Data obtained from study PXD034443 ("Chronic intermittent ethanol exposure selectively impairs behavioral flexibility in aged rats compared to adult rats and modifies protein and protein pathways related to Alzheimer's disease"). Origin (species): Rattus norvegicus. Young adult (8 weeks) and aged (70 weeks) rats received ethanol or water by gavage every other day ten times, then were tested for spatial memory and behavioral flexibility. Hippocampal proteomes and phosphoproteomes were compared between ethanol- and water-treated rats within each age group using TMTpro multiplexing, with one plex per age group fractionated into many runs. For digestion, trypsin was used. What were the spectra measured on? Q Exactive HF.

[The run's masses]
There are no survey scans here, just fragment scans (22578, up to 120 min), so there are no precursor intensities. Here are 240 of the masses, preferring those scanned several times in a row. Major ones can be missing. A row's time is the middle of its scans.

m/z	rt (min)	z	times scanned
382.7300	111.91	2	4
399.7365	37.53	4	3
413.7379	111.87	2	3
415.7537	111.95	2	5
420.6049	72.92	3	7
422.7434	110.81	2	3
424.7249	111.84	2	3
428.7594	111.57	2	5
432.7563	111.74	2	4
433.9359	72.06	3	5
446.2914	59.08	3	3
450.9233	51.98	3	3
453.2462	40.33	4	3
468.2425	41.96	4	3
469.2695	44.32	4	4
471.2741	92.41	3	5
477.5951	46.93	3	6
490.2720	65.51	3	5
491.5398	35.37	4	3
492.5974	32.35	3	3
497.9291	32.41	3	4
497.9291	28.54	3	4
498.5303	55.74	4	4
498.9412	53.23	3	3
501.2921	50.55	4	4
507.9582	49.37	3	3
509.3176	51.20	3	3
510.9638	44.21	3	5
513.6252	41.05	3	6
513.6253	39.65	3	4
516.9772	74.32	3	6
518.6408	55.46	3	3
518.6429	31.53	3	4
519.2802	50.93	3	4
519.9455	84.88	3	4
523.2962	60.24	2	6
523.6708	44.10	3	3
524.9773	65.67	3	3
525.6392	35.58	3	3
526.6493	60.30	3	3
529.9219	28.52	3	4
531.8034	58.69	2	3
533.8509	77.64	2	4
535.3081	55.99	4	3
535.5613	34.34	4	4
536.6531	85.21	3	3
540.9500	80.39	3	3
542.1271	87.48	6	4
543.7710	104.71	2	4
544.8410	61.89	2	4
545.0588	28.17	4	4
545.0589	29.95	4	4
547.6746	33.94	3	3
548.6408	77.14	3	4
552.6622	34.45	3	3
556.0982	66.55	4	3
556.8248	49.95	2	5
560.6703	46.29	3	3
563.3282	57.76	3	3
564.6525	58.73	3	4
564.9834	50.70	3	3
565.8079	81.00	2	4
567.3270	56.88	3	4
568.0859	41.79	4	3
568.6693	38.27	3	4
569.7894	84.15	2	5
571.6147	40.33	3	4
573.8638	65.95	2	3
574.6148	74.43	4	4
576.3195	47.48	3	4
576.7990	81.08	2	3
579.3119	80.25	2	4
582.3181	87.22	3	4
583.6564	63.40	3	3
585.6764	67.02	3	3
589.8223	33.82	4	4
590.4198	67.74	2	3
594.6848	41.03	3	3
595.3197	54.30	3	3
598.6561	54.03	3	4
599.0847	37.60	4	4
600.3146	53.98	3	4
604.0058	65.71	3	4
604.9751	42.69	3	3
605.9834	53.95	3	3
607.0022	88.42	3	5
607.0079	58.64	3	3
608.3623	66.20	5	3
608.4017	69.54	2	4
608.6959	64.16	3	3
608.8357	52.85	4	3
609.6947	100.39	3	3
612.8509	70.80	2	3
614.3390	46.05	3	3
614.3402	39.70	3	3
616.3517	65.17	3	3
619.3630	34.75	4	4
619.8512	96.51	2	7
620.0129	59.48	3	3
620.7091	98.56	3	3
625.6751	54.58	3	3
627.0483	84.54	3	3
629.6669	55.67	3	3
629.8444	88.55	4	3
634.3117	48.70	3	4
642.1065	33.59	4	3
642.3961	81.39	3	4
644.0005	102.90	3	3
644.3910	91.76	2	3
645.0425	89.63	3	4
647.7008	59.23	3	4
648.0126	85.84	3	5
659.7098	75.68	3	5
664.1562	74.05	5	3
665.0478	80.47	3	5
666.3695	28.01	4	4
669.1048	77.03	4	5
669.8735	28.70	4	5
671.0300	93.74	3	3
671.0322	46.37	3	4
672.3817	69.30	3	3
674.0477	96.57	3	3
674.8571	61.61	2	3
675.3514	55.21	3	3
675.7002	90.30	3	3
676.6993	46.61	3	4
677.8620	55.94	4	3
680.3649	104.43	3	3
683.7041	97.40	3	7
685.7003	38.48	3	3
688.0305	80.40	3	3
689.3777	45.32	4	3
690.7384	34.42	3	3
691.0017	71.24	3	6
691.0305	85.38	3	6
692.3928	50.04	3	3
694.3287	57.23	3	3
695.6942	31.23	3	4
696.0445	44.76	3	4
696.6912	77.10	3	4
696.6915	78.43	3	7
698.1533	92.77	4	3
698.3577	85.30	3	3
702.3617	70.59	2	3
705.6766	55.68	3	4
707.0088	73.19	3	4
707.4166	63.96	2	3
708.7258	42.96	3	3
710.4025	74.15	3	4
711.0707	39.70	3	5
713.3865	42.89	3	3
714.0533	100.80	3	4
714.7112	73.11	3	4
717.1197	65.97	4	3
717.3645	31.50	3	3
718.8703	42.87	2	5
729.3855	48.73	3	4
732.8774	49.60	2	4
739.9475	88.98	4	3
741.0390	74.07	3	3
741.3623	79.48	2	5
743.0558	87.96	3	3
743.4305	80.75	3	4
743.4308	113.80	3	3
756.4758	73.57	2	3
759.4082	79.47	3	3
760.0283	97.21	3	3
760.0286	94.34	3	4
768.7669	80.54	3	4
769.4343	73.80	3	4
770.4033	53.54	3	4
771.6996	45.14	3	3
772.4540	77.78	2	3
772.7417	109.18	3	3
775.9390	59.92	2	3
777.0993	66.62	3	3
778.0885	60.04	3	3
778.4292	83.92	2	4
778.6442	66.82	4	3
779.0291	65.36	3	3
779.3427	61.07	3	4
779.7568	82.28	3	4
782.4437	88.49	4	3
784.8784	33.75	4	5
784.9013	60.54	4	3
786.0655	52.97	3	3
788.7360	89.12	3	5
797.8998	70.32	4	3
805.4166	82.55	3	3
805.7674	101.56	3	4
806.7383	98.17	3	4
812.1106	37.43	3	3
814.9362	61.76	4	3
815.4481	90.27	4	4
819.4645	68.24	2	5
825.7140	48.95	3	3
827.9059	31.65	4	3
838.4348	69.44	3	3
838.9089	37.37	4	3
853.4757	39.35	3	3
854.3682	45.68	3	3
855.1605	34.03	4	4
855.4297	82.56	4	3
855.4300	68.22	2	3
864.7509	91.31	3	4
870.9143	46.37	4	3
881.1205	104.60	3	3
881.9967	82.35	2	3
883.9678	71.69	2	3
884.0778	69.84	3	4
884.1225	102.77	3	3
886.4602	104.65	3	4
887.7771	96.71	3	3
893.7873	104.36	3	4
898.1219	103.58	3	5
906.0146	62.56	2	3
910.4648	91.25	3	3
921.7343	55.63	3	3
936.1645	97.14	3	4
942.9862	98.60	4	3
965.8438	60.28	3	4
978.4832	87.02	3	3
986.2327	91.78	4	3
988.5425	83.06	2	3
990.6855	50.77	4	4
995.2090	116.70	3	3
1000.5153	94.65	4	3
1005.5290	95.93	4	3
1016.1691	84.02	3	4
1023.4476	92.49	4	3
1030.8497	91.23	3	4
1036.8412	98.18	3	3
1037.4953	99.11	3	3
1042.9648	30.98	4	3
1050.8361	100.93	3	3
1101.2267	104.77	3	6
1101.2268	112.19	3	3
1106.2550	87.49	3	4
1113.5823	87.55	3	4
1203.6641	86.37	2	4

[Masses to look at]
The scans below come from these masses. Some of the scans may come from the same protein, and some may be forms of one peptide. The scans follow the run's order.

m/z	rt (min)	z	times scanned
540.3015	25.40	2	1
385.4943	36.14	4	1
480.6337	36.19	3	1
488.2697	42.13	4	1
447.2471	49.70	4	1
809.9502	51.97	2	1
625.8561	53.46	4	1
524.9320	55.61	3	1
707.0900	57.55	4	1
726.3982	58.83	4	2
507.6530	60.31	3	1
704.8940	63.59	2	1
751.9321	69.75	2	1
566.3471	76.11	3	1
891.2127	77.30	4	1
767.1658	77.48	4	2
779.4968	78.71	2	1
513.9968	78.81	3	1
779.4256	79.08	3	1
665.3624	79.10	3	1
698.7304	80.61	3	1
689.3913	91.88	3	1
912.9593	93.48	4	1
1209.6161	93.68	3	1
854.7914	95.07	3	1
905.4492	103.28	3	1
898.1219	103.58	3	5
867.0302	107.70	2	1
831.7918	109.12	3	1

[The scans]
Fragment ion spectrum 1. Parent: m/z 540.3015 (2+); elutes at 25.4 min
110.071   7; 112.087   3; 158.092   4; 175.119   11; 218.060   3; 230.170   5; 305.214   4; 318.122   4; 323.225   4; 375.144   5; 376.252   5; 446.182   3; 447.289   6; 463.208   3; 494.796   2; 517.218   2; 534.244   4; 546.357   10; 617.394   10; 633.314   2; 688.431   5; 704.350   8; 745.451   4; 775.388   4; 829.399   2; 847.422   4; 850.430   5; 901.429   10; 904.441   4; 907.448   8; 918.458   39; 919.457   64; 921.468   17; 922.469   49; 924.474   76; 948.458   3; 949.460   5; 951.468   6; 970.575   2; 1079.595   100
Call: (tmtpro)-AAVAAGC(cam)R (99%)
From: Cytosol aminopeptidase (Lap3, Q68FS4)
Ion assignments: 112.087 = imm R-NH3; 158.092 = y1-NH3; 175.119 = y1; 305.214 = whole tag; 318.122 = y2-NH3; 375.144 = y3-NH3; 376.252 = b1; 446.182 = y4-NH3; 447.289 = b2; 463.208 = y4; 517.218 = y5-NH3; 534.244 = y5; 546.357 = b3; 617.394 = b4; 633.314 = y6; 688.431 = b5; 704.350 = y7; 745.451 = b6; 1079.595 = precursor

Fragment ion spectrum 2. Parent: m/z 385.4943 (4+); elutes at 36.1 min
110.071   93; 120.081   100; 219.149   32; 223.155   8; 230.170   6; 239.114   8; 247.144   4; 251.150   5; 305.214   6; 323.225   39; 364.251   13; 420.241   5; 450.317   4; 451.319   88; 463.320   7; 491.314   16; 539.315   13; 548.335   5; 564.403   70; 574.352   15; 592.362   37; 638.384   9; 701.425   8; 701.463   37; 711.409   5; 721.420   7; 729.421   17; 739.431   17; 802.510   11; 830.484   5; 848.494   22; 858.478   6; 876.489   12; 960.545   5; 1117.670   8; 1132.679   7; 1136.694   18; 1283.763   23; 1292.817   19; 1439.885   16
Call: (tmtpro)-VFSVTHIK(tmtpro) (98%)
From: Synaptic vesicle glycoprotein 2A (Sv2a, Q02563)
Ion assignments: 110.071 = imm H; 120.081 = imm F; 223.155 = int. HI-CO; 239.114 = int. TH; 251.150 = int. HI; 305.214 = whole tag; 451.319 = y1; 564.403 = y2; 638.384 = b3; 701.463 = y3; 802.510 = y4; 1117.670 = y7-H2O

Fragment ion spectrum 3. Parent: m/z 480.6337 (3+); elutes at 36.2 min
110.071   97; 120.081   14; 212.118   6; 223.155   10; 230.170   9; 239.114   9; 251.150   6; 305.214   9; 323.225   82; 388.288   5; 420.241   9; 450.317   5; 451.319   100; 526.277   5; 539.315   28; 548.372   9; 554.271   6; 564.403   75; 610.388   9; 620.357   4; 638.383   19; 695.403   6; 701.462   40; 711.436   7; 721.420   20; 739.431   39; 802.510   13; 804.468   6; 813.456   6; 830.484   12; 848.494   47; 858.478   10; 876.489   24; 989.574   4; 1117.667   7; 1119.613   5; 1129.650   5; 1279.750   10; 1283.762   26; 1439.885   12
Relative to scan 2, the neutral mass is about 99.07 Da lighter. Shared peaks include scan 2's y1, y2, y3 and y4. Shifted by that mass: scan 2's b3 to 539.315 (b2 here).
Call: (tmtpro)-FSVTHIK(tmtpro) (99%)
From: Synaptic vesicle glycoprotein 2A (Sv2a, Q02563)
Ion assignments: 110.071 = imm H; 120.081 = imm F; 223.155 = int. HI-CO; 239.114 = int. TH; 251.150 = int. HI; 305.214 = whole tag; 451.319 = y1; 539.315 = b2; 564.403 = y2; 610.388 = a3; 638.383 = b3; 701.462 = y3; 711.436 = a4; 721.420 = b4-H2O; 739.431 = b4; 802.510 = y4; 848.494 = a5; 858.478 = b5-H2O; 876.489 = b5; 989.574 = b6; 1439.885 = precursor

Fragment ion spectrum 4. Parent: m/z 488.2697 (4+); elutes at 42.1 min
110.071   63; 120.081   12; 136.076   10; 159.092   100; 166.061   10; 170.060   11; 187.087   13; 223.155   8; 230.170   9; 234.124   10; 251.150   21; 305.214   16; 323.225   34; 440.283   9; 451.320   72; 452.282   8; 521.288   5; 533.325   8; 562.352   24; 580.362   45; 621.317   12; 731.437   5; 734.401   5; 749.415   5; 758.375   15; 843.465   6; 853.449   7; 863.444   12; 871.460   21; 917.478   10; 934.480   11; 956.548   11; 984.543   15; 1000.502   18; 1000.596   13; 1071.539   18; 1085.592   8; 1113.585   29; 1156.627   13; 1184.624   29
Call: (tmtpro)-LHGSGDLEAWEK(tmtpro) (99%)
From: Cytosol aminopeptidase (Lap3, Q68FS4)
Ion assignments: 110.071 = imm H; 159.092 = imm W; 305.214 = whole tag; 451.320 = y1; 562.352 = y2-H2O; 580.362 = y2; 749.415 = y3-NH3; 758.375 = y11-NH3++; 843.465 = a6; 853.449 = b6-H2O; 871.460 = b6; 956.548 = a7; 984.543 = b7; 1085.592 = a8; 1113.585 = b8; 1156.627 = a9; 1184.624 = b9

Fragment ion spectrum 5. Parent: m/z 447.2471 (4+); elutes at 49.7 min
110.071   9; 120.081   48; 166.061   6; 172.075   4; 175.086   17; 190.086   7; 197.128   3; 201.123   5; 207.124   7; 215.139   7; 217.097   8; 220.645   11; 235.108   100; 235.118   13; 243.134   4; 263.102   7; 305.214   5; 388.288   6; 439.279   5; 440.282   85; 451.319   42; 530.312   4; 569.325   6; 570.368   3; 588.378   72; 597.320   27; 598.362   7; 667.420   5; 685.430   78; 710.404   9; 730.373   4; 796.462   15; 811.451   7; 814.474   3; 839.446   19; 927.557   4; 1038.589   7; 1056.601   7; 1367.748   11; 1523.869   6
Call: (tmtpro)-DFYELEPHK(tmtpro) (99%)
From: Glycogen phosphorylase, muscle form (Pygm, P09812)
Ion assignments: 110.071 = imm H; 120.081 = imm F; 207.124 = int. PH-CO; 215.139 = int. EL-CO; 235.118 = int. PH; 243.134 = int. EL; 305.214 = whole tag; 451.319 = y1; 570.368 = y2-H2O; 588.378 = y2; 667.420 = y3-H2O; 685.430 = y3; 730.373 = b3; 796.462 = y4-H2O; 814.474 = y4; 927.557 = y5; 1038.589 = y6-H2O; 1056.601 = y6

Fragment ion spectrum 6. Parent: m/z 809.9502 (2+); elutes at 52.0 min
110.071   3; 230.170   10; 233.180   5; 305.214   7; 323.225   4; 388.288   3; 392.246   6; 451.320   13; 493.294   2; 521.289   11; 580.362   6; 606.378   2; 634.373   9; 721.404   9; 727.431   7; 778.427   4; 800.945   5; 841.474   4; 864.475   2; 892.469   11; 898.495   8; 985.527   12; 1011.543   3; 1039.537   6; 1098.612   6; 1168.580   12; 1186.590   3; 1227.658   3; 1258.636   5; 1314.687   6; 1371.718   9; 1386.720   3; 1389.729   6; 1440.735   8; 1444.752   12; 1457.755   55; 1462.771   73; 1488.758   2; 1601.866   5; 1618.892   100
Call: (tmtpro)-SELSGNFEK(tmtpro) (99%)
From: Annexin (Anxa11, F7FLB7)
Ion assignments: 305.214 = whole tag; 392.246 = b1; 451.320 = y1; 493.294 = a2; 521.289 = b2; 580.362 = y2; 606.378 = a3; 634.373 = b3; 721.404 = b4; 727.431 = y3; 778.427 = b5; 800.945 = precursor-H2O++; 841.474 = y4; 864.475 = a6; 892.469 = b6; 898.495 = y5; 985.527 = y6; 1011.543 = a7; 1039.537 = b7; 1098.612 = y7; 1168.580 = b8; 1227.658 = y8; 1618.892 = precursor

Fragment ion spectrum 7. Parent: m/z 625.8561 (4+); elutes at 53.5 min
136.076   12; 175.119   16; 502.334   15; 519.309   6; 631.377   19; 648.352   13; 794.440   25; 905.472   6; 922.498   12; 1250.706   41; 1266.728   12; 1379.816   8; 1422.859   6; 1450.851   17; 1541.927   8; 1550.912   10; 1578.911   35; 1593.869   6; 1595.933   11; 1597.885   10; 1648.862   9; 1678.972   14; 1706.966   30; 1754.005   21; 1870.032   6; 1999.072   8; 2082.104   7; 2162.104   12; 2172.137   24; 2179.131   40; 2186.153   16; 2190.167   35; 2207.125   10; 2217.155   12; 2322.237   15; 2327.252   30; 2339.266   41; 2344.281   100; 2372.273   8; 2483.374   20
Call: (tmtpro)-K(tmtpro)DREELAQQYETILR (99%)
From: Synaptic vesicle glycoprotein 2A (Sv2a, Q02563)
Ion assignments: 136.076 = imm Y; 175.119 = y1; 502.334 = y4; 631.377 = y5; 794.440 = y6; 905.472 = y7-NH3; 922.498 = y7; 1250.706 = precursor++; 1266.728 = b5; 1379.816 = b6; 1422.859 = a7; 1450.851 = b7; 1550.912 = a8; 1578.911 = b8; 1648.862 = y13; 1678.972 = a9; 1706.966 = b9; 1870.032 = b10; 1999.072 = b11; 2082.104 = b12-H2O

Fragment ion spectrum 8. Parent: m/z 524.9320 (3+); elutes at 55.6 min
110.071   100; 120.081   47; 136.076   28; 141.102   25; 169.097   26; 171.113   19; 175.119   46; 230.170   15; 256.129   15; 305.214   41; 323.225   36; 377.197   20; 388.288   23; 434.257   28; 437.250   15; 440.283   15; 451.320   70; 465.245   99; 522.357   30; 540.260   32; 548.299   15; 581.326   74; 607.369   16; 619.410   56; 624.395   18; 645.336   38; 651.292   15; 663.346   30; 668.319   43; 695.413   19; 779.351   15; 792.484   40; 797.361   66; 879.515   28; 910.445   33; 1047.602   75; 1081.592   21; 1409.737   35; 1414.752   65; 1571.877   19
Call: (tmtpro)-C(cam)PTLEQYAMR (99%)
From: T-complex protein 1 subunit epsilon (Cct5, Q68FQ0)
Ion assignments: 136.076 = imm Y; 175.119 = y1; 305.214 = whole tag; 377.197 = y3; 437.250 = a1; 465.245 = b1; 540.260 = y4; 645.336 = b3-H2O; 651.292 = y5-NH3; 663.346 = b3; 668.319 = y5; 779.351 = y6-H2O; 797.361 = y6; 910.445 = y7

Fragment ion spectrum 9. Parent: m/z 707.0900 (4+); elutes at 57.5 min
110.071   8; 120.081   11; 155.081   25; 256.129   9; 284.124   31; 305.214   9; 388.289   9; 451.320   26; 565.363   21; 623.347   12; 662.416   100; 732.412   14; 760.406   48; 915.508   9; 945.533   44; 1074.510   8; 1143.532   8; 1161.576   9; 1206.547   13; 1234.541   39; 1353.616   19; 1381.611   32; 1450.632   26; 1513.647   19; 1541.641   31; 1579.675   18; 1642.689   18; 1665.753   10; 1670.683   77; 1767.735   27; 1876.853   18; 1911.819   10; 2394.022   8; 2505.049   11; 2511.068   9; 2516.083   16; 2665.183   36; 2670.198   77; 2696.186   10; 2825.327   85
Call: (tmtpro)-GFNHPC(cam)GC(cam)FC(cam)EPLPGEPNK(tmtpro) (99%)
From: StAR-related lipid transfer domain containing 5 (Stard5, A0ABK0LUE0)
Ion assignments: 110.071 = imm H; 120.081 = imm F; 155.081 = int. PG; 284.124 = int. PGE; 305.214 = whole tag; 451.320 = y1; 565.363 = y2; 623.347 = b3; 662.416 = y3; 732.412 = a4; 760.406 = b4; 945.533 = y6; 1074.510 = b7; 1206.547 = a8; 1234.541 = b8; 1353.616 = a9; 1381.611 = b9; 1513.647 = a10; 1541.641 = b10; 1642.689 = a11; 1670.683 = b11; 1767.735 = b12

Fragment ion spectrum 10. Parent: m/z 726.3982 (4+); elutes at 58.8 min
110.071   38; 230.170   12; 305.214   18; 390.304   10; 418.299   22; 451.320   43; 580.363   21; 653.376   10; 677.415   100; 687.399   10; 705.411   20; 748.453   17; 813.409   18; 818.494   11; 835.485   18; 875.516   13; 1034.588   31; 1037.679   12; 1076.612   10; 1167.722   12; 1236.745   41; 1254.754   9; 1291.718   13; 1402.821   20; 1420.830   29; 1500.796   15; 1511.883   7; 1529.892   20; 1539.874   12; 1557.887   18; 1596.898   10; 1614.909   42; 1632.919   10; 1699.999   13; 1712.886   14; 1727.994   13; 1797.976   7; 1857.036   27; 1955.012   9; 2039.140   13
Call: (tmtpro)-TLSK(tmtpro)ESPS(ph)HGLELSAPEK(tmtpro) (55%); (tmtpro)-TLSK(tmtpro)ES(ph)PSHGLELSAPEK(tmtpro) (35%)
From: Long-chain-fatty-acid--CoA ligase ACSBG1 (Acsbg1, Q924N5)
Ion assignments (first sequence): 110.071 = imm H; 305.214 = whole tag; 451.320 = y1; 580.363 = y2; 677.415 = y3; 748.453 = y4; 835.485 = y5; 1167.722 = b5; 1236.745 = b6-H2O; 1254.754 = b6; 1420.830 = b8-H3PO4; 1500.796 = b8-H2O; 1557.887 = b9-H3PO4; 1614.909 = b10-H3PO4; 1712.886 = b10; 1727.994 = b11-H3PO4; 1857.036 = b12-H3PO4; 1955.012 = b12

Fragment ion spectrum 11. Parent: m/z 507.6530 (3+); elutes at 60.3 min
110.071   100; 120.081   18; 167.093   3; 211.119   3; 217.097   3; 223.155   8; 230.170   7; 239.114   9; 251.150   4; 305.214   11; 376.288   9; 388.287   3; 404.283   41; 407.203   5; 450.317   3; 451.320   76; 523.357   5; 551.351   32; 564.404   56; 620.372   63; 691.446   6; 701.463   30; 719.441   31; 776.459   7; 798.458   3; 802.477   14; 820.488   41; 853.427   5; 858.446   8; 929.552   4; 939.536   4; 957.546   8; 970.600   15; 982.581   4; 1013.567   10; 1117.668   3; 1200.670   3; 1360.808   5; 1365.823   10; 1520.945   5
Relative to scan 2, the neutral mass is about 18.01 Da lighter. The peaks in common include scan 2's y1, y2 and y3. Shifted by that mass: scan 2's b3 to 620.372.
Call: (tmtpro)-VFS(-h2o)VTHIK(tmtpro) (90%)
From: Synaptic vesicle glycoprotein 2A (Sv2a, Q02563)
Ion assignments: 110.071 = imm H; 120.081 = imm F; 211.119 = int. TH-CO; 217.097 = int. FS(-h2o); 223.155 = int. HI-CO; 239.114 = int. TH; 251.150 = int. HI; 305.214 = whole tag; 376.288 = a1; 404.283 = b1; 407.203 = int. S(-h2o)VTH; 451.320 = y1; 523.357 = a2; 551.351 = b2; 564.404 = y2; 620.372 = b3; 691.446 = a4; 701.463 = y3; 719.441 = b4; 802.477 = b5-H2O; 820.488 = b5; 929.552 = a6; 939.536 = b6-H2O; 957.546 = b6; 970.600 = y6; 1117.668 = y7; 1520.945 = precursor

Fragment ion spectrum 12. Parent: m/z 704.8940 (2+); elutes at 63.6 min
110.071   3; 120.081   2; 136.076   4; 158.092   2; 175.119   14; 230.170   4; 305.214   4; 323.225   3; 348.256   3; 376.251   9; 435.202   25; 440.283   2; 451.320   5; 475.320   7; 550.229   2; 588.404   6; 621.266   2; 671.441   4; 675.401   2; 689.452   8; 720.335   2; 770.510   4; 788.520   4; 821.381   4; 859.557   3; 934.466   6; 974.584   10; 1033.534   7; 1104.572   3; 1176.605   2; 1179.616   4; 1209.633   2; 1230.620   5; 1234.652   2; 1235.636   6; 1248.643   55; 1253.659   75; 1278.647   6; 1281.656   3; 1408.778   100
Call: (tmtpro)-AVLTVADMER (99%)
From: T-complex protein 1 subunit epsilon (Cct5, Q68FQ0)
Ion assignments: 158.092 = y1-NH3; 175.119 = y1; 305.214 = whole tag; 348.256 = a1; 376.251 = b1; 435.202 = y3; 475.320 = b2; 550.229 = y4; 588.404 = b3; 621.266 = y5; 671.441 = b4-H2O; 689.452 = b4; 720.335 = y6; 770.510 = b5-H2O; 788.520 = b5; 821.381 = y7; 859.557 = b6; 934.466 = y8; 974.584 = b7; 1033.534 = y9; 1408.778 = precursor

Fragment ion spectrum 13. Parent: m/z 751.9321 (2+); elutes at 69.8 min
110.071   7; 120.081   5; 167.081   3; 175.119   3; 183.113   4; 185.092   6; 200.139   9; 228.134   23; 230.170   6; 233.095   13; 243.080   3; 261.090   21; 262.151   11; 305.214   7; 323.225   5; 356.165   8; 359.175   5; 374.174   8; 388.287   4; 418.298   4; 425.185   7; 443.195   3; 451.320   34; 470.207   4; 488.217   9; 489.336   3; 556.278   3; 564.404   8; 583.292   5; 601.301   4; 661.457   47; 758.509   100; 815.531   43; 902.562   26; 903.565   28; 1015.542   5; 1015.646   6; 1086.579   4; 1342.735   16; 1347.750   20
Call: EMLNISGPPLK(tmtpro) (99%)
From: Cytosol aminopeptidase (Lap3, Q68FS4)
Ion assignments: 200.139 = int. LN-CO; 228.134 = int. LN; 233.095 = a2; 243.080 = b2-H2O; 261.090 = b2; 305.214 = whole tag; 356.165 = b3-H2O; 359.175 = int. MLN; 374.174 = b3; 451.320 = y1; 470.207 = b4-H2O; 488.217 = b4; 564.404 = y2; 583.292 = b5-H2O; 601.301 = b5; 661.457 = y3; 758.509 = y4; 815.531 = y5; 902.562 = y6; 903.565 = y6 isotope; 1015.646 = y7

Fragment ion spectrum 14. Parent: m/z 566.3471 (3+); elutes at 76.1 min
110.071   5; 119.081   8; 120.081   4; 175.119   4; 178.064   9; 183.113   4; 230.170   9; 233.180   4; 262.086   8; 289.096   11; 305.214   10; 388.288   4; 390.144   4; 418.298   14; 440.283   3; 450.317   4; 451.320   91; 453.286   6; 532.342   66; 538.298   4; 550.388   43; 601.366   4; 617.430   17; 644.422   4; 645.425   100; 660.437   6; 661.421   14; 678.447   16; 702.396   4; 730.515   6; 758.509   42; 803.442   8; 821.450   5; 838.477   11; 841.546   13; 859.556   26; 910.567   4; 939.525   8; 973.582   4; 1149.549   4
Call: (tmtpro)-LNLLTC(cam)QVK(tmtpro) (99%)
From: ArfGAP with SH3 domain, ankyrin repeat and PH domain 2 (Asap2, A0A8I6GLF1)
Ion assignments: 262.086 = int. TC(cam); 289.096 = int. C(cam)Q; 305.214 = whole tag; 390.144 = int. TC(cam)Q; 418.298 = b1; 451.320 = y1; 532.342 = b2; 550.388 = y2; 617.430 = a3; 645.425 = b3; 660.437 = y3-H2O; 661.421 = y3-NH3; 678.447 = y3; 730.515 = a4; 758.509 = b4; 821.450 = y4-NH3; 838.477 = y4; 841.546 = b5-H2O; 859.556 = b5; 939.525 = y5

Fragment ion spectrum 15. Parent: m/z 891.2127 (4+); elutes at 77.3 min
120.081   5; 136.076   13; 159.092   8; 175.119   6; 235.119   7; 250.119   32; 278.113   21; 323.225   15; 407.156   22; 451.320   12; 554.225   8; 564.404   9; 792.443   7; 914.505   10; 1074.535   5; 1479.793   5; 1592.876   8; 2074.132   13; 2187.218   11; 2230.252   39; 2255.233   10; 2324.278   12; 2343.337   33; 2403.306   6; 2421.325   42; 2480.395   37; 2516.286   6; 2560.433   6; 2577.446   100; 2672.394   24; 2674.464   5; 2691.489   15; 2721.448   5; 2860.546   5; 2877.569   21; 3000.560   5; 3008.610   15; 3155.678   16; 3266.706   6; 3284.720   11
Call: not identified

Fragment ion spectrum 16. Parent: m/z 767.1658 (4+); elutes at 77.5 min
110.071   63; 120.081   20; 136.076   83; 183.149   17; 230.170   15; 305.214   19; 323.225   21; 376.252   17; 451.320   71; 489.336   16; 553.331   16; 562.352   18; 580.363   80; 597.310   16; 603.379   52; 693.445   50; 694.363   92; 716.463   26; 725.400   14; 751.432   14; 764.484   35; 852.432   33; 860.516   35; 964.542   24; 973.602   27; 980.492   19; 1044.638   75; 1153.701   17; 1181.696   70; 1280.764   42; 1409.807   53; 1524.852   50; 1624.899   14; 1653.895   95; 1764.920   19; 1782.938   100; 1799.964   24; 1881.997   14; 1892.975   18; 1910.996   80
Call: (tmtpro)-AINISGLAHVENEEQYTQALEK(tmtpro) (99%)
From: ArfGAP with SH3 domain, ankyrin repeat and PH domain 2 (Asap2, A0A8I6GLF1)
Ion assignments: 110.071 = imm H; 136.076 = imm Y; 305.214 = whole tag; 376.252 = b1; 451.320 = y1; 489.336 = b2; 562.352 = y2-H2O; 580.363 = y2; 603.379 = b3; 693.445 = y3; 716.463 = b4; 764.484 = y4; 860.516 = b6; 973.602 = b7; 1044.638 = b8; 1153.701 = a9; 1181.696 = b9; 1280.764 = b10; 1409.807 = b11; 1764.920 = b14-NH3; 1892.975 = b15-NH3

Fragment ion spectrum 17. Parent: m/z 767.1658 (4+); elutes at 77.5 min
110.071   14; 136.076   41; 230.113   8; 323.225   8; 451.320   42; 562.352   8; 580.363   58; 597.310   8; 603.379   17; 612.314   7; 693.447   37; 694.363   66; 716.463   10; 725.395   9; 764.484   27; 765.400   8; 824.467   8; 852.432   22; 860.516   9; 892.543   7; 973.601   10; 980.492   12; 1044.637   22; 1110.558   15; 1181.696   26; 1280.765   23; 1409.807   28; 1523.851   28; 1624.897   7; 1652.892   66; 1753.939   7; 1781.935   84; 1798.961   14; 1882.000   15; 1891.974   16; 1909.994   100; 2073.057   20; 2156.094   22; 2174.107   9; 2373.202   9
Same precursor as scan 16 and at about the same time. The peaks in common include scan 16's b8, b9, b10, b11, y1, y2, y3 and y4.
Call: (tmtpro)-AINISGLAHVENEEQYTQALEK(tmtpro) (99%)
From: ArfGAP with SH3 domain, ankyrin repeat and PH domain 2 (Asap2, A0A8I6GLF1)
Ion assignments: 110.071 = imm H; 136.076 = imm Y; 230.113 = int. TQ; 451.320 = y1; 562.352 = y2-H2O; 580.363 = y2; 603.379 = b3; 693.447 = y3; 716.463 = b4; 764.484 = y4; 860.516 = b6; 892.543 = y5; 973.601 = b7; 1044.637 = b8; 1181.696 = b9; 1280.765 = b10; 1409.807 = b11; 1523.851 = b12; 1624.897 = a13; 1652.892 = b13; 1753.939 = a14; 1781.935 = b14; 1882.000 = a15; 1891.974 = b15-H2O; 1909.994 = b15; 2073.057 = b16; 2156.094 = b17-H2O; 2174.107 = b17; 2373.202 = b19

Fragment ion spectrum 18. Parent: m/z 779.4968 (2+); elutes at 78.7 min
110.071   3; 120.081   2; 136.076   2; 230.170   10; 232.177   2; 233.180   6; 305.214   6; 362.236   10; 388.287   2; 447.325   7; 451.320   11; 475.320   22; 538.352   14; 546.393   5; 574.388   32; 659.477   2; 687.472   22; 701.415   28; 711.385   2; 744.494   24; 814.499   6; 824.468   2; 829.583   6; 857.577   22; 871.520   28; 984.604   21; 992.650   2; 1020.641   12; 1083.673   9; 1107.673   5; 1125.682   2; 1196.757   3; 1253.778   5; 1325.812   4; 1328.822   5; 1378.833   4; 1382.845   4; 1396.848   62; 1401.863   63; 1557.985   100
Call: (tmtpro)-GLVLGIYSK(tmtpro) (99%)
From: Cytosol aminopeptidase (Lap3, Q68FS4)
Ion assignments: 136.076 = imm Y; 305.214 = whole tag; 362.236 = b1; 447.325 = a2; 451.320 = y1; 475.320 = b2; 538.352 = y2; 546.393 = a3; 574.388 = b3; 659.477 = a4; 687.472 = b4; 701.415 = y3; 744.494 = b5; 814.499 = y4; 829.583 = a6; 857.577 = b6; 871.520 = y5; 984.604 = y6; 992.650 = a7; 1020.641 = b7; 1083.673 = y7; 1107.673 = b8; 1196.757 = y8; 1557.985 = precursor

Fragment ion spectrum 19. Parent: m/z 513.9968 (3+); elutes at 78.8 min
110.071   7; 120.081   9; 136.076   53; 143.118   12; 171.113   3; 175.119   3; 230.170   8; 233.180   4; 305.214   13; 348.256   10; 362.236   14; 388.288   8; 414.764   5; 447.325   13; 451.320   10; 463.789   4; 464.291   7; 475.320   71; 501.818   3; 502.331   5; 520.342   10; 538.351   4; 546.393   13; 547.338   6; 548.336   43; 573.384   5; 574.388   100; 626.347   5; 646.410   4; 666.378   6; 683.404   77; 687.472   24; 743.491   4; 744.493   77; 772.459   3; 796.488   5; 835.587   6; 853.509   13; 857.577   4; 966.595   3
Compared with scan 18, this peptide measures about 18.01 Da lighter. The peaks in common include scan 18's b1, b2, b3, b4, b5, b6 and y1. Shifted by that mass: that scan's y2 to 520.342, y3 to 683.404, y4 to 796.488, y5 to 853.509, y6 to 966.595.
Call: (tmtpro)-GLVLGIYS(-h2o)K(tmtpro) (90%)
From: Cytosol aminopeptidase (Lap3, Q68FS4)
Ion assignments: 136.076 = imm Y; 143.118 = int. LG-CO; 171.113 = int. LG; 305.214 = whole tag; 362.236 = b1; 447.325 = a2; 451.320 = y1; 475.320 = b2; 502.331 = y2-H2O; 520.342 = y2; 546.393 = a3; 574.388 = b3; 666.378 = y3-NH3; 683.404 = y3; 687.472 = b4; 744.493 = b5; 796.488 = y4; 853.509 = y5; 857.577 = b6; 966.595 = y6

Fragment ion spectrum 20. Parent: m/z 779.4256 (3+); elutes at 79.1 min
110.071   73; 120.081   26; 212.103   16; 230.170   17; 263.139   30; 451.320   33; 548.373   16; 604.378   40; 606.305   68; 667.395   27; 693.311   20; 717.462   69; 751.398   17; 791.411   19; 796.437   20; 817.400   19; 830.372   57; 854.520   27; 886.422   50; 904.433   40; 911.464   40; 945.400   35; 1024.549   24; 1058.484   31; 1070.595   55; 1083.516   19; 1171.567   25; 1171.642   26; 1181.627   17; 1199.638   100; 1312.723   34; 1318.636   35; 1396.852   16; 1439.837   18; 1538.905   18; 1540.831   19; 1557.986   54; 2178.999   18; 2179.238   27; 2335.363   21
Call: (tmtpro)-WIIHTDELLDESEK(tmtpro) (99%)
From: Dystrophin (Dmd, P11530)
Ion assignments: 110.071 = imm H; 451.320 = y1; 604.378 = b2; 667.395 = y3; 717.462 = b3; 796.437 = y4; 854.520 = b4; 911.464 = y5; 1024.549 = y6; 1070.595 = b6; 1171.642 = a7; 1181.627 = b7-H2O; 1199.638 = b7; 1312.723 = b8; 1540.831 = b10

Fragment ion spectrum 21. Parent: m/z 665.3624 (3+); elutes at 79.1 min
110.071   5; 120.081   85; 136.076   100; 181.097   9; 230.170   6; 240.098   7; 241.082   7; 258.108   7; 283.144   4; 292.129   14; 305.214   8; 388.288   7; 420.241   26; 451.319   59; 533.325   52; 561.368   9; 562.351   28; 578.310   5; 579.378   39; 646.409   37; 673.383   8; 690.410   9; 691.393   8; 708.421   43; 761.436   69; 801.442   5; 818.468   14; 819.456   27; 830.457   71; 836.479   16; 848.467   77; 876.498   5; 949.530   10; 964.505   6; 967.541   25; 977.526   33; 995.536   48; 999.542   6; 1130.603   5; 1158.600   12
Call: (tmtpro)-DIIDSFYQEQK(tmtpro) (99%)
From: Long-chain-fatty-acid--CoA ligase ACSBG1 (Acsbg1, Q924N5)
Ion assignments: 120.081 = imm F; 136.076 = imm Y; 240.098 = int. QE-H2O; 258.108 = int. QE; 292.129 = int. YQ; 305.214 = whole tag; 420.241 = b1; 451.319 = y1; 533.325 = b2; 561.368 = y2-H2O; 562.351 = y2-NH3; 579.378 = y2; 646.409 = b3; 690.410 = y3-H2O; 691.393 = y3-NH3; 708.421 = y3; 761.436 = b4; 818.468 = y4-H2O; 819.456 = y4-NH3; 830.457 = b5-H2O; 836.479 = y4; 848.467 = b5; 967.541 = a6; 977.526 = b6-H2O; 995.536 = b6; 999.542 = y5; 1130.603 = a7; 1158.600 = b7

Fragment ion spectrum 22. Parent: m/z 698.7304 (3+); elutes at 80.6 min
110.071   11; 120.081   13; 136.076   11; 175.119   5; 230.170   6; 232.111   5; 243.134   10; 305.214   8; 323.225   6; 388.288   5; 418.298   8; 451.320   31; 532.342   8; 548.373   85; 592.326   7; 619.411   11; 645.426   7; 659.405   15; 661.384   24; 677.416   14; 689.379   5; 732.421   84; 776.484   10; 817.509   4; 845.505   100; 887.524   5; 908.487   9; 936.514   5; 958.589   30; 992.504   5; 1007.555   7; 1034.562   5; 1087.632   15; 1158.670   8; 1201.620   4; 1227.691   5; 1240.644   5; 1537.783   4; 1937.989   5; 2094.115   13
Call: (tmtpro)-LNEALLEAC(cam)VEPK(tmtpro) (99%)
From: Patatin-like phospholipase domain-containing protein 2 (Pnpla2, P0C548)
Ion assignments: 243.134 = int. LE; 305.214 = whole tag; 418.298 = b1; 451.320 = y1; 532.342 = b2; 548.373 = y2; 659.405 = y3-H2O; 661.384 = b3; 677.416 = y3; 732.421 = b4; 776.484 = y4; 817.509 = a5; 845.505 = b5; 936.514 = y5; 958.589 = b6; 1007.555 = y6; 1087.632 = b7; 1158.670 = b8

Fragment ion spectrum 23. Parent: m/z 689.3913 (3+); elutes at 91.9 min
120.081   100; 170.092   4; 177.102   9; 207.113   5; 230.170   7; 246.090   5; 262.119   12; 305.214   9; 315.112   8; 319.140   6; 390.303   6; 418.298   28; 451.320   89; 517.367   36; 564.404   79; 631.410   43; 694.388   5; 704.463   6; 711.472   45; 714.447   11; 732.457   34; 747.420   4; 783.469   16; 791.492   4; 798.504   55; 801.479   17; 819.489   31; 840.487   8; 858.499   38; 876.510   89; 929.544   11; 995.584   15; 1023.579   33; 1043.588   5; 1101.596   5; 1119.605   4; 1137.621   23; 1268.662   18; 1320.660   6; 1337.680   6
Call: (tmtpro)-LVNTSGFNMSFLK(tmtpro) (99%)
From: Voltage-dependent R-type calcium channel subunit alpha-1E (Cacna1e, Q07652)
Ion assignments: 120.081 = imm F; 246.090 = int. NM; 262.119 = int. FN; 305.214 = whole tag; 319.140 = int. GFN; 390.303 = a1; 418.298 = b1; 451.320 = y1; 517.367 = b2; 564.404 = y2; 631.410 = b3; 704.463 = a4; 711.472 = y3; 714.447 = b4-H2O; 732.457 = b4; 791.492 = a5; 798.504 = y4; 801.479 = b5-H2O; 819.489 = b5; 858.499 = b6-H2O; 876.510 = b6; 929.544 = y5; 995.584 = a7; 1023.579 = b7; 1043.588 = y6; 1119.605 = b8-H2O; 1137.621 = b8; 1268.662 = b9; 1337.680 = b10-H2O

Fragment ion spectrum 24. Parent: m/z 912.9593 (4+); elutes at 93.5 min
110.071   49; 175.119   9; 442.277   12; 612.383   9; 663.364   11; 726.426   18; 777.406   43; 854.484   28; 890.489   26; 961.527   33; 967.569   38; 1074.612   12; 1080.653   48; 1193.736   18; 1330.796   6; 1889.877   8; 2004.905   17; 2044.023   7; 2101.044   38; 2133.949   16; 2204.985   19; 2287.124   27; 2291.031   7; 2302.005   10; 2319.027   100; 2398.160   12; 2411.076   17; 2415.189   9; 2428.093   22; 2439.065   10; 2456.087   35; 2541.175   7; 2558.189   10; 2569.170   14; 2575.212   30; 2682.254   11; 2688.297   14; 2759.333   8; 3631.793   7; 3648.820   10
Call: (tmtpro)-ETGANLAIC(cam)QWGFDDEANHLLLQNGLPAVR, carrying a sodium ion in place of a proton (+21.982 Da) at an undetermined site (90%)
From: T-complex protein 1 subunit epsilon (Cct5, Q68FQ0)
Ion assignments: 110.071 = imm H; 175.119 = y1; 442.277 = y4; 612.383 = y6; 663.364 = b4; 726.426 = y7; 777.406 = b5; 854.484 = y8; 890.489 = b6; 961.527 = b7; 967.569 = y9; 1074.612 = b8; 1080.653 = y10; 1193.736 = y11; 1330.796 = y12; 1889.877 = b14; 2004.905 = b15; 2044.023 = y18; 2101.044 = y19; 2133.949 = b16; 2204.985 = b17; 2287.124 = y20; 2291.031 = a18; 2302.005 = b18-NH3; 2319.027 = b18; 2398.160 = y21-NH3; 2415.189 = y21; 2428.093 = a19; 2439.065 = b19-NH3; 2456.087 = b19; 2541.175 = a20; 2558.189 = y22-NH3; 2569.170 = b20; 2575.212 = y22; 2682.254 = b21; 2688.297 = y23; 2759.333 = y24; 3648.820 = precursor

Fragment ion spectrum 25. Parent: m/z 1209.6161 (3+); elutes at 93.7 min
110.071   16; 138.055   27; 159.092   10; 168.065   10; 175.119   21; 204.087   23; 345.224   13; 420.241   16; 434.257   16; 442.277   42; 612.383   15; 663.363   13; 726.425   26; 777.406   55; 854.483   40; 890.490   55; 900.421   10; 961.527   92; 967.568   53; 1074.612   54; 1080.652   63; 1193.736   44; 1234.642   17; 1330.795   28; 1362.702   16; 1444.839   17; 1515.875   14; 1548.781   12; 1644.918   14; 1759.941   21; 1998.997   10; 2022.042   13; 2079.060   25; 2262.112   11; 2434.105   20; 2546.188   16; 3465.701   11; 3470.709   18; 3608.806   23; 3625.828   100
Against scan 24, the neutral mass is about 21.98 Da lighter. The peaks in common include that scan's y4, y6, y7, y8, y9, y10, y11 and y12. Moved by the same mass: that scan's b19 to 2434.105, y18 to 2022.042, y19 to 2079.060.
Call: (tmtpro)-ETGANLAIC(cam)QWGFDDEANHLLLQNGLPAVR (99%)
From: T-complex protein 1 subunit epsilon (Cct5, Q68FQ0)
Ion assignments: 110.071 = imm H; 159.092 = imm W; 175.119 = y1; 345.224 = y3; 434.257 = b1; 442.277 = y4; 612.383 = y6; 663.363 = b4; 726.425 = y7; 777.406 = b5; 854.483 = y8; 890.490 = b6; 961.527 = b7; 967.568 = y9; 1074.612 = b8; 1080.652 = y10; 1193.736 = y11; 1234.642 = b9; 1330.795 = y12; 1362.702 = b10; 1444.839 = y13; 1515.875 = y14; 1548.781 = b11; 1644.918 = y15; 1759.941 = y16; 2022.042 = y18; 2079.060 = y19; 2434.105 = b19

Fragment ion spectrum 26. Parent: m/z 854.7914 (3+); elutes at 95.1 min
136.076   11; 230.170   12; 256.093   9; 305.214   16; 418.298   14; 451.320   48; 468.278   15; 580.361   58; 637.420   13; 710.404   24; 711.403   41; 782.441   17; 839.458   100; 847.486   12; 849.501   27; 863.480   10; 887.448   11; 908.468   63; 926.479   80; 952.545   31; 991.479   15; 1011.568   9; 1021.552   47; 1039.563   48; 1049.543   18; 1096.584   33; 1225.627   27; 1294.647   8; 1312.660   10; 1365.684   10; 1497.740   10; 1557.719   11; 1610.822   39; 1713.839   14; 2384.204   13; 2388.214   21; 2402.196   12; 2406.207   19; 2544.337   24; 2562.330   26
Call: (tmtpro)-YIEESIGESANLLGAMEK(tmtpro) (99%)
From: Vesicular glutamate transporter 2 (Slc17a6, Q9JI12)
Ion assignments: 136.076 = imm Y; 305.214 = whole tag; 451.320 = y1; 468.278 = b1; 580.361 = y2; 710.404 = b3; 711.403 = y3; 782.441 = y4; 908.468 = b5-H2O; 926.479 = b5; 952.545 = y6; 1011.568 = a6; 1021.552 = b6-H2O; 1039.563 = b6; 1096.584 = b7; 1225.627 = b8; 1294.647 = b9-H2O; 1312.660 = b9; 1365.684 = b10-H2O; 1497.740 = b11; 1610.822 = b12

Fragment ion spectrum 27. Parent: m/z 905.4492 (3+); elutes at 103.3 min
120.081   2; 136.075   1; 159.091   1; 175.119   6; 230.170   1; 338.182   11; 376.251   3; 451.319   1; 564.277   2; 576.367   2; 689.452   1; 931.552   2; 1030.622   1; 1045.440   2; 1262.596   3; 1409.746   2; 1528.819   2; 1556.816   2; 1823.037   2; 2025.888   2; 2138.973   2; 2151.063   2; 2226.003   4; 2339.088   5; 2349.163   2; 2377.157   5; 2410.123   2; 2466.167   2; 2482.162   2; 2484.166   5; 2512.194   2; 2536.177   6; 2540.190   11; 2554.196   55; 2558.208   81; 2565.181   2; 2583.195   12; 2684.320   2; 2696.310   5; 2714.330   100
Call: unknown

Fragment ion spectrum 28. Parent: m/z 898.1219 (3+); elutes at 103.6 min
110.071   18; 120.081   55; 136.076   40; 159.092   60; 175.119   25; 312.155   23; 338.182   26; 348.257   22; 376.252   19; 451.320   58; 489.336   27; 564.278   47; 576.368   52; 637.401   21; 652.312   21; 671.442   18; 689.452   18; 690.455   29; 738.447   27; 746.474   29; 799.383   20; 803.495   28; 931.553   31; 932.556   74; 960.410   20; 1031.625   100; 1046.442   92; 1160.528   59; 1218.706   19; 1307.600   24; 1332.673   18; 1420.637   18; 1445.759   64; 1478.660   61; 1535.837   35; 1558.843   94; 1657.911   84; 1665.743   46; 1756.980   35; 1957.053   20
Call: (tmtpro)-ALSLGGQVWGNFLSC(cam)FSPEYR (99%)
From: Synaptic vesicle glycoprotein 2A (Sv2a, Q02563)
Ion assignments: 120.081 = imm F; 136.076 = imm Y; 159.092 = imm W; 175.119 = y1; 338.182 = y2; 348.257 = a1; 376.252 = b1; 489.336 = b2; 564.278 = y4; 576.368 = b3; 671.442 = b4-H2O; 689.452 = b4; 746.474 = b5; 803.495 = b6; 931.553 = b7

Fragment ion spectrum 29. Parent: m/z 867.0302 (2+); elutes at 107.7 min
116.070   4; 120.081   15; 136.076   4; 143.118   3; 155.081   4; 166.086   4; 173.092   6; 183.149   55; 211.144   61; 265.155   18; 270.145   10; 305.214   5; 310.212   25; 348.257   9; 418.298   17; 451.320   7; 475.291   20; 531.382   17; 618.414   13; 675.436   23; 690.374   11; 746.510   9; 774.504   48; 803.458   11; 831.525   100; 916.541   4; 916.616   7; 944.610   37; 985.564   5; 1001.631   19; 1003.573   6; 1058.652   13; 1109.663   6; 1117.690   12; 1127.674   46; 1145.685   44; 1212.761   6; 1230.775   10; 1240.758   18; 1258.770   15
Call: (tmtpro)-LLSGVGIGGSIPIVF (99%)
From: Synaptic vesicle glycoprotein 2A (Sv2a, Q02563)
Ion assignments: 120.081 = imm F; 166.086 = y1; 183.149 = int. IP-CO; 211.144 = int. IP; 265.155 = y2; 305.214 = whole tag; 310.212 = int. PIV; 418.298 = b1; 475.291 = y4; 531.382 = b2; 618.414 = b3; 675.436 = b4; 746.510 = a5; 774.504 = b5; 831.525 = b6; 916.616 = a7; 944.610 = b7; 1001.631 = b8; 1058.652 = b9; 1117.690 = a10; 1127.674 = b10-H2O; 1145.685 = b10; 1230.775 = a11; 1240.758 = b11-H2O; 1258.770 = b11

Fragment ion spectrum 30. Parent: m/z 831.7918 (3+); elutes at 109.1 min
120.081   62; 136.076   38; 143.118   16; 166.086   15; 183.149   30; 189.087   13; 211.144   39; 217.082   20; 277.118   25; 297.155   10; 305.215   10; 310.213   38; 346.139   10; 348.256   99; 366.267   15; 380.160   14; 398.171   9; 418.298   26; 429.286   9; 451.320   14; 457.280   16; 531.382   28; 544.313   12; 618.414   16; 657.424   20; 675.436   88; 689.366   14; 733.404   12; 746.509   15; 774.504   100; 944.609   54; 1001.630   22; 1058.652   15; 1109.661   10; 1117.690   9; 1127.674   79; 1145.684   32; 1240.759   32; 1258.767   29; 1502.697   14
Relative to scan 29, the neutral mass is about 760.31 Da heavier. The peaks in common include that scan's b4, b5, b7, b8, b9, b10, b11 and y1.
Call: (tmtpro)-LLSGVGIGGSIPIVFSYFSEF (99%)
From: Synaptic vesicle glycoprotein 2A (Sv2a, Q02563)
Ion assignments: 120.081 = imm F; 136.076 = imm Y; 166.086 = y1; 183.149 = int. IP-CO; 189.087 = int. SE-CO; 211.144 = int. IP; 217.082 = int. SE; 277.118 = y2-H2O; 305.215 = whole tag; 310.213 = int. PIV; 380.160 = int. FSY-H2O; 398.171 = int. FSY; 418.298 = b1; 457.280 = int. PIVF; 531.382 = b2; 544.313 = int. PIVFS; 618.414 = b3; 657.424 = b4-H2O; 675.436 = b4; 746.509 = a5; 774.504 = b5; 944.609 = b7; 1001.630 = b8; 1058.652 = b9; 1117.690 = a10; 1127.674 = b10-H2O; 1145.684 = b10; 1240.759 = b11-H2O; 1258.767 = b11

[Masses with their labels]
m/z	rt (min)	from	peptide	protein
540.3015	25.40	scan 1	(tmtpro)-AAVAAGC(cam)R	Lap3
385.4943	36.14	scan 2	(tmtpro)-VFSVTHIK(tmtpro)	Sv2a
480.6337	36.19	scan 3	(tmtpro)-FSVTHIK(tmtpro)	Sv2a
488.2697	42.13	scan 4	(tmtpro)-LHGSGDLEAWEK(tmtpro)	Lap3
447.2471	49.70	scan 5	(tmtpro)-DFYELEPHK(tmtpro)	Pygm
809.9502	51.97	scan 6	(tmtpro)-SELSGNFEK(tmtpro)	Anxa11
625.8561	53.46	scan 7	(tmtpro)-K(tmtpro)DREELAQQYETILR	Sv2a
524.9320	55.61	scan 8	(tmtpro)-C(cam)PTLEQYAMR	Cct5
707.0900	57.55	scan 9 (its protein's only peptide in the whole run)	(tmtpro)-GFNHPC(cam)GC(cam)FC(cam)EPLPGEPNK(tmtpro)	Stard5 (rests on one peptide)
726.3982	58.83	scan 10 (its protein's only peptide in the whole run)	(tmtpro)-TLSK(tmtpro)ESPS(ph)HGLELSAPEK(tmtpro) (site uncertain)	Acsbg1 (rests on one peptide)
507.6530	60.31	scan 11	(tmtpro)-VFS(-h2o)VTHIK(tmtpro)	Sv2a
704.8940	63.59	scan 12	(tmtpro)-AVLTVADMER	Cct5
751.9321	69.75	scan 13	EMLNISGPPLK(tmtpro)	Lap3
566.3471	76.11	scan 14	(tmtpro)-LNLLTC(cam)QVK(tmtpro)	Asap2
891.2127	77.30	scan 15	no label	-
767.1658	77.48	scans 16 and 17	(tmtpro)-AINISGLAHVENEEQYTQALEK(tmtpro)	Asap2
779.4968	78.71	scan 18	(tmtpro)-GLVLGIYSK(tmtpro)	Lap3
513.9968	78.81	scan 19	(tmtpro)-GLVLGIYS(-h2o)K(tmtpro)	Lap3
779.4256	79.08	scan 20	(tmtpro)-WIIHTDELLDESEK(tmtpro)	Dmd
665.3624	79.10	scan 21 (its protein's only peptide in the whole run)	(tmtpro)-DIIDSFYQEQK(tmtpro)	Acsbg1 (rests on one peptide)
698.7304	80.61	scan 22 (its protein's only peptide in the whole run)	(tmtpro)-LNEALLEAC(cam)VEPK(tmtpro)	Pnpla2 (rests on one peptide)
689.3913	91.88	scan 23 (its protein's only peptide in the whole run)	(tmtpro)-LVNTSGFNMSFLK(tmtpro)	Cacna1e (rests on one peptide)
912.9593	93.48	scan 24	(tmtpro)-ETGANLAIC(cam)QWGFDDEANHLLLQNGLPAVR and a sodium ion in place of a proton (+21.982 Da), position not fixed by the fragments	Cct5
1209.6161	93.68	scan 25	(tmtpro)-ETGANLAIC(cam)QWGFDDEANHLLLQNGLPAVR	Cct5
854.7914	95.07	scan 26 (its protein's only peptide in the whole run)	(tmtpro)-YIEESIGESANLLGAMEK(tmtpro)	Slc17a6 (rests on one peptide)
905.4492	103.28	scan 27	no label	-
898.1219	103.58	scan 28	(tmtpro)-ALSLGGQVWGNFLSC(cam)FSPEYR	Sv2a
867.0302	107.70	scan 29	(tmtpro)-LLSGVGIGGSIPIVF	Sv2a
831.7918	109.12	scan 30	(tmtpro)-LLSGVGIGGSIPIVFSYFSEF	Sv2a

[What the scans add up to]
- Scans 1, 4, 13, 18 and 19: 4 peptides of Cytosol aminopeptidase (Lap3, Q68FS4). These scans cover residues 35-43, 69-79, 123-130 and 177-188 of its 519 residues.
- Scans 2, 3, 7, 11, 28, 29 and 30: 6 peptides of Synaptic vesicle glycoprotein 2A (Sv2a, Q02563). These scans cover residues 143-157, 263-283, 391-398 and 424-444 of its 742 residues.
- Scans 8, 12, 24 and 25: 3 peptides of T-complex protein 1 subunit epsilon (Cct5, Q68FQ0). These scans cover residues 192-201, 294-323 and 440-449 of its 541 residues.
- Scans 10 and 21: 2 peptides of Long-chain-fatty-acid--CoA ligase ACSBG1 (Acsbg1, Q924N5). These scans cover residues 48-65 and 710-720 of its 721 residues.
- Scans 14, 16 and 17: 2 peptides of ArfGAP with SH3 domain, ankyrin repeat and PH domain 2 (Asap2, A0A8I6GLF1). These scans cover residues 60-81 and 352-360 of its 1003 residues.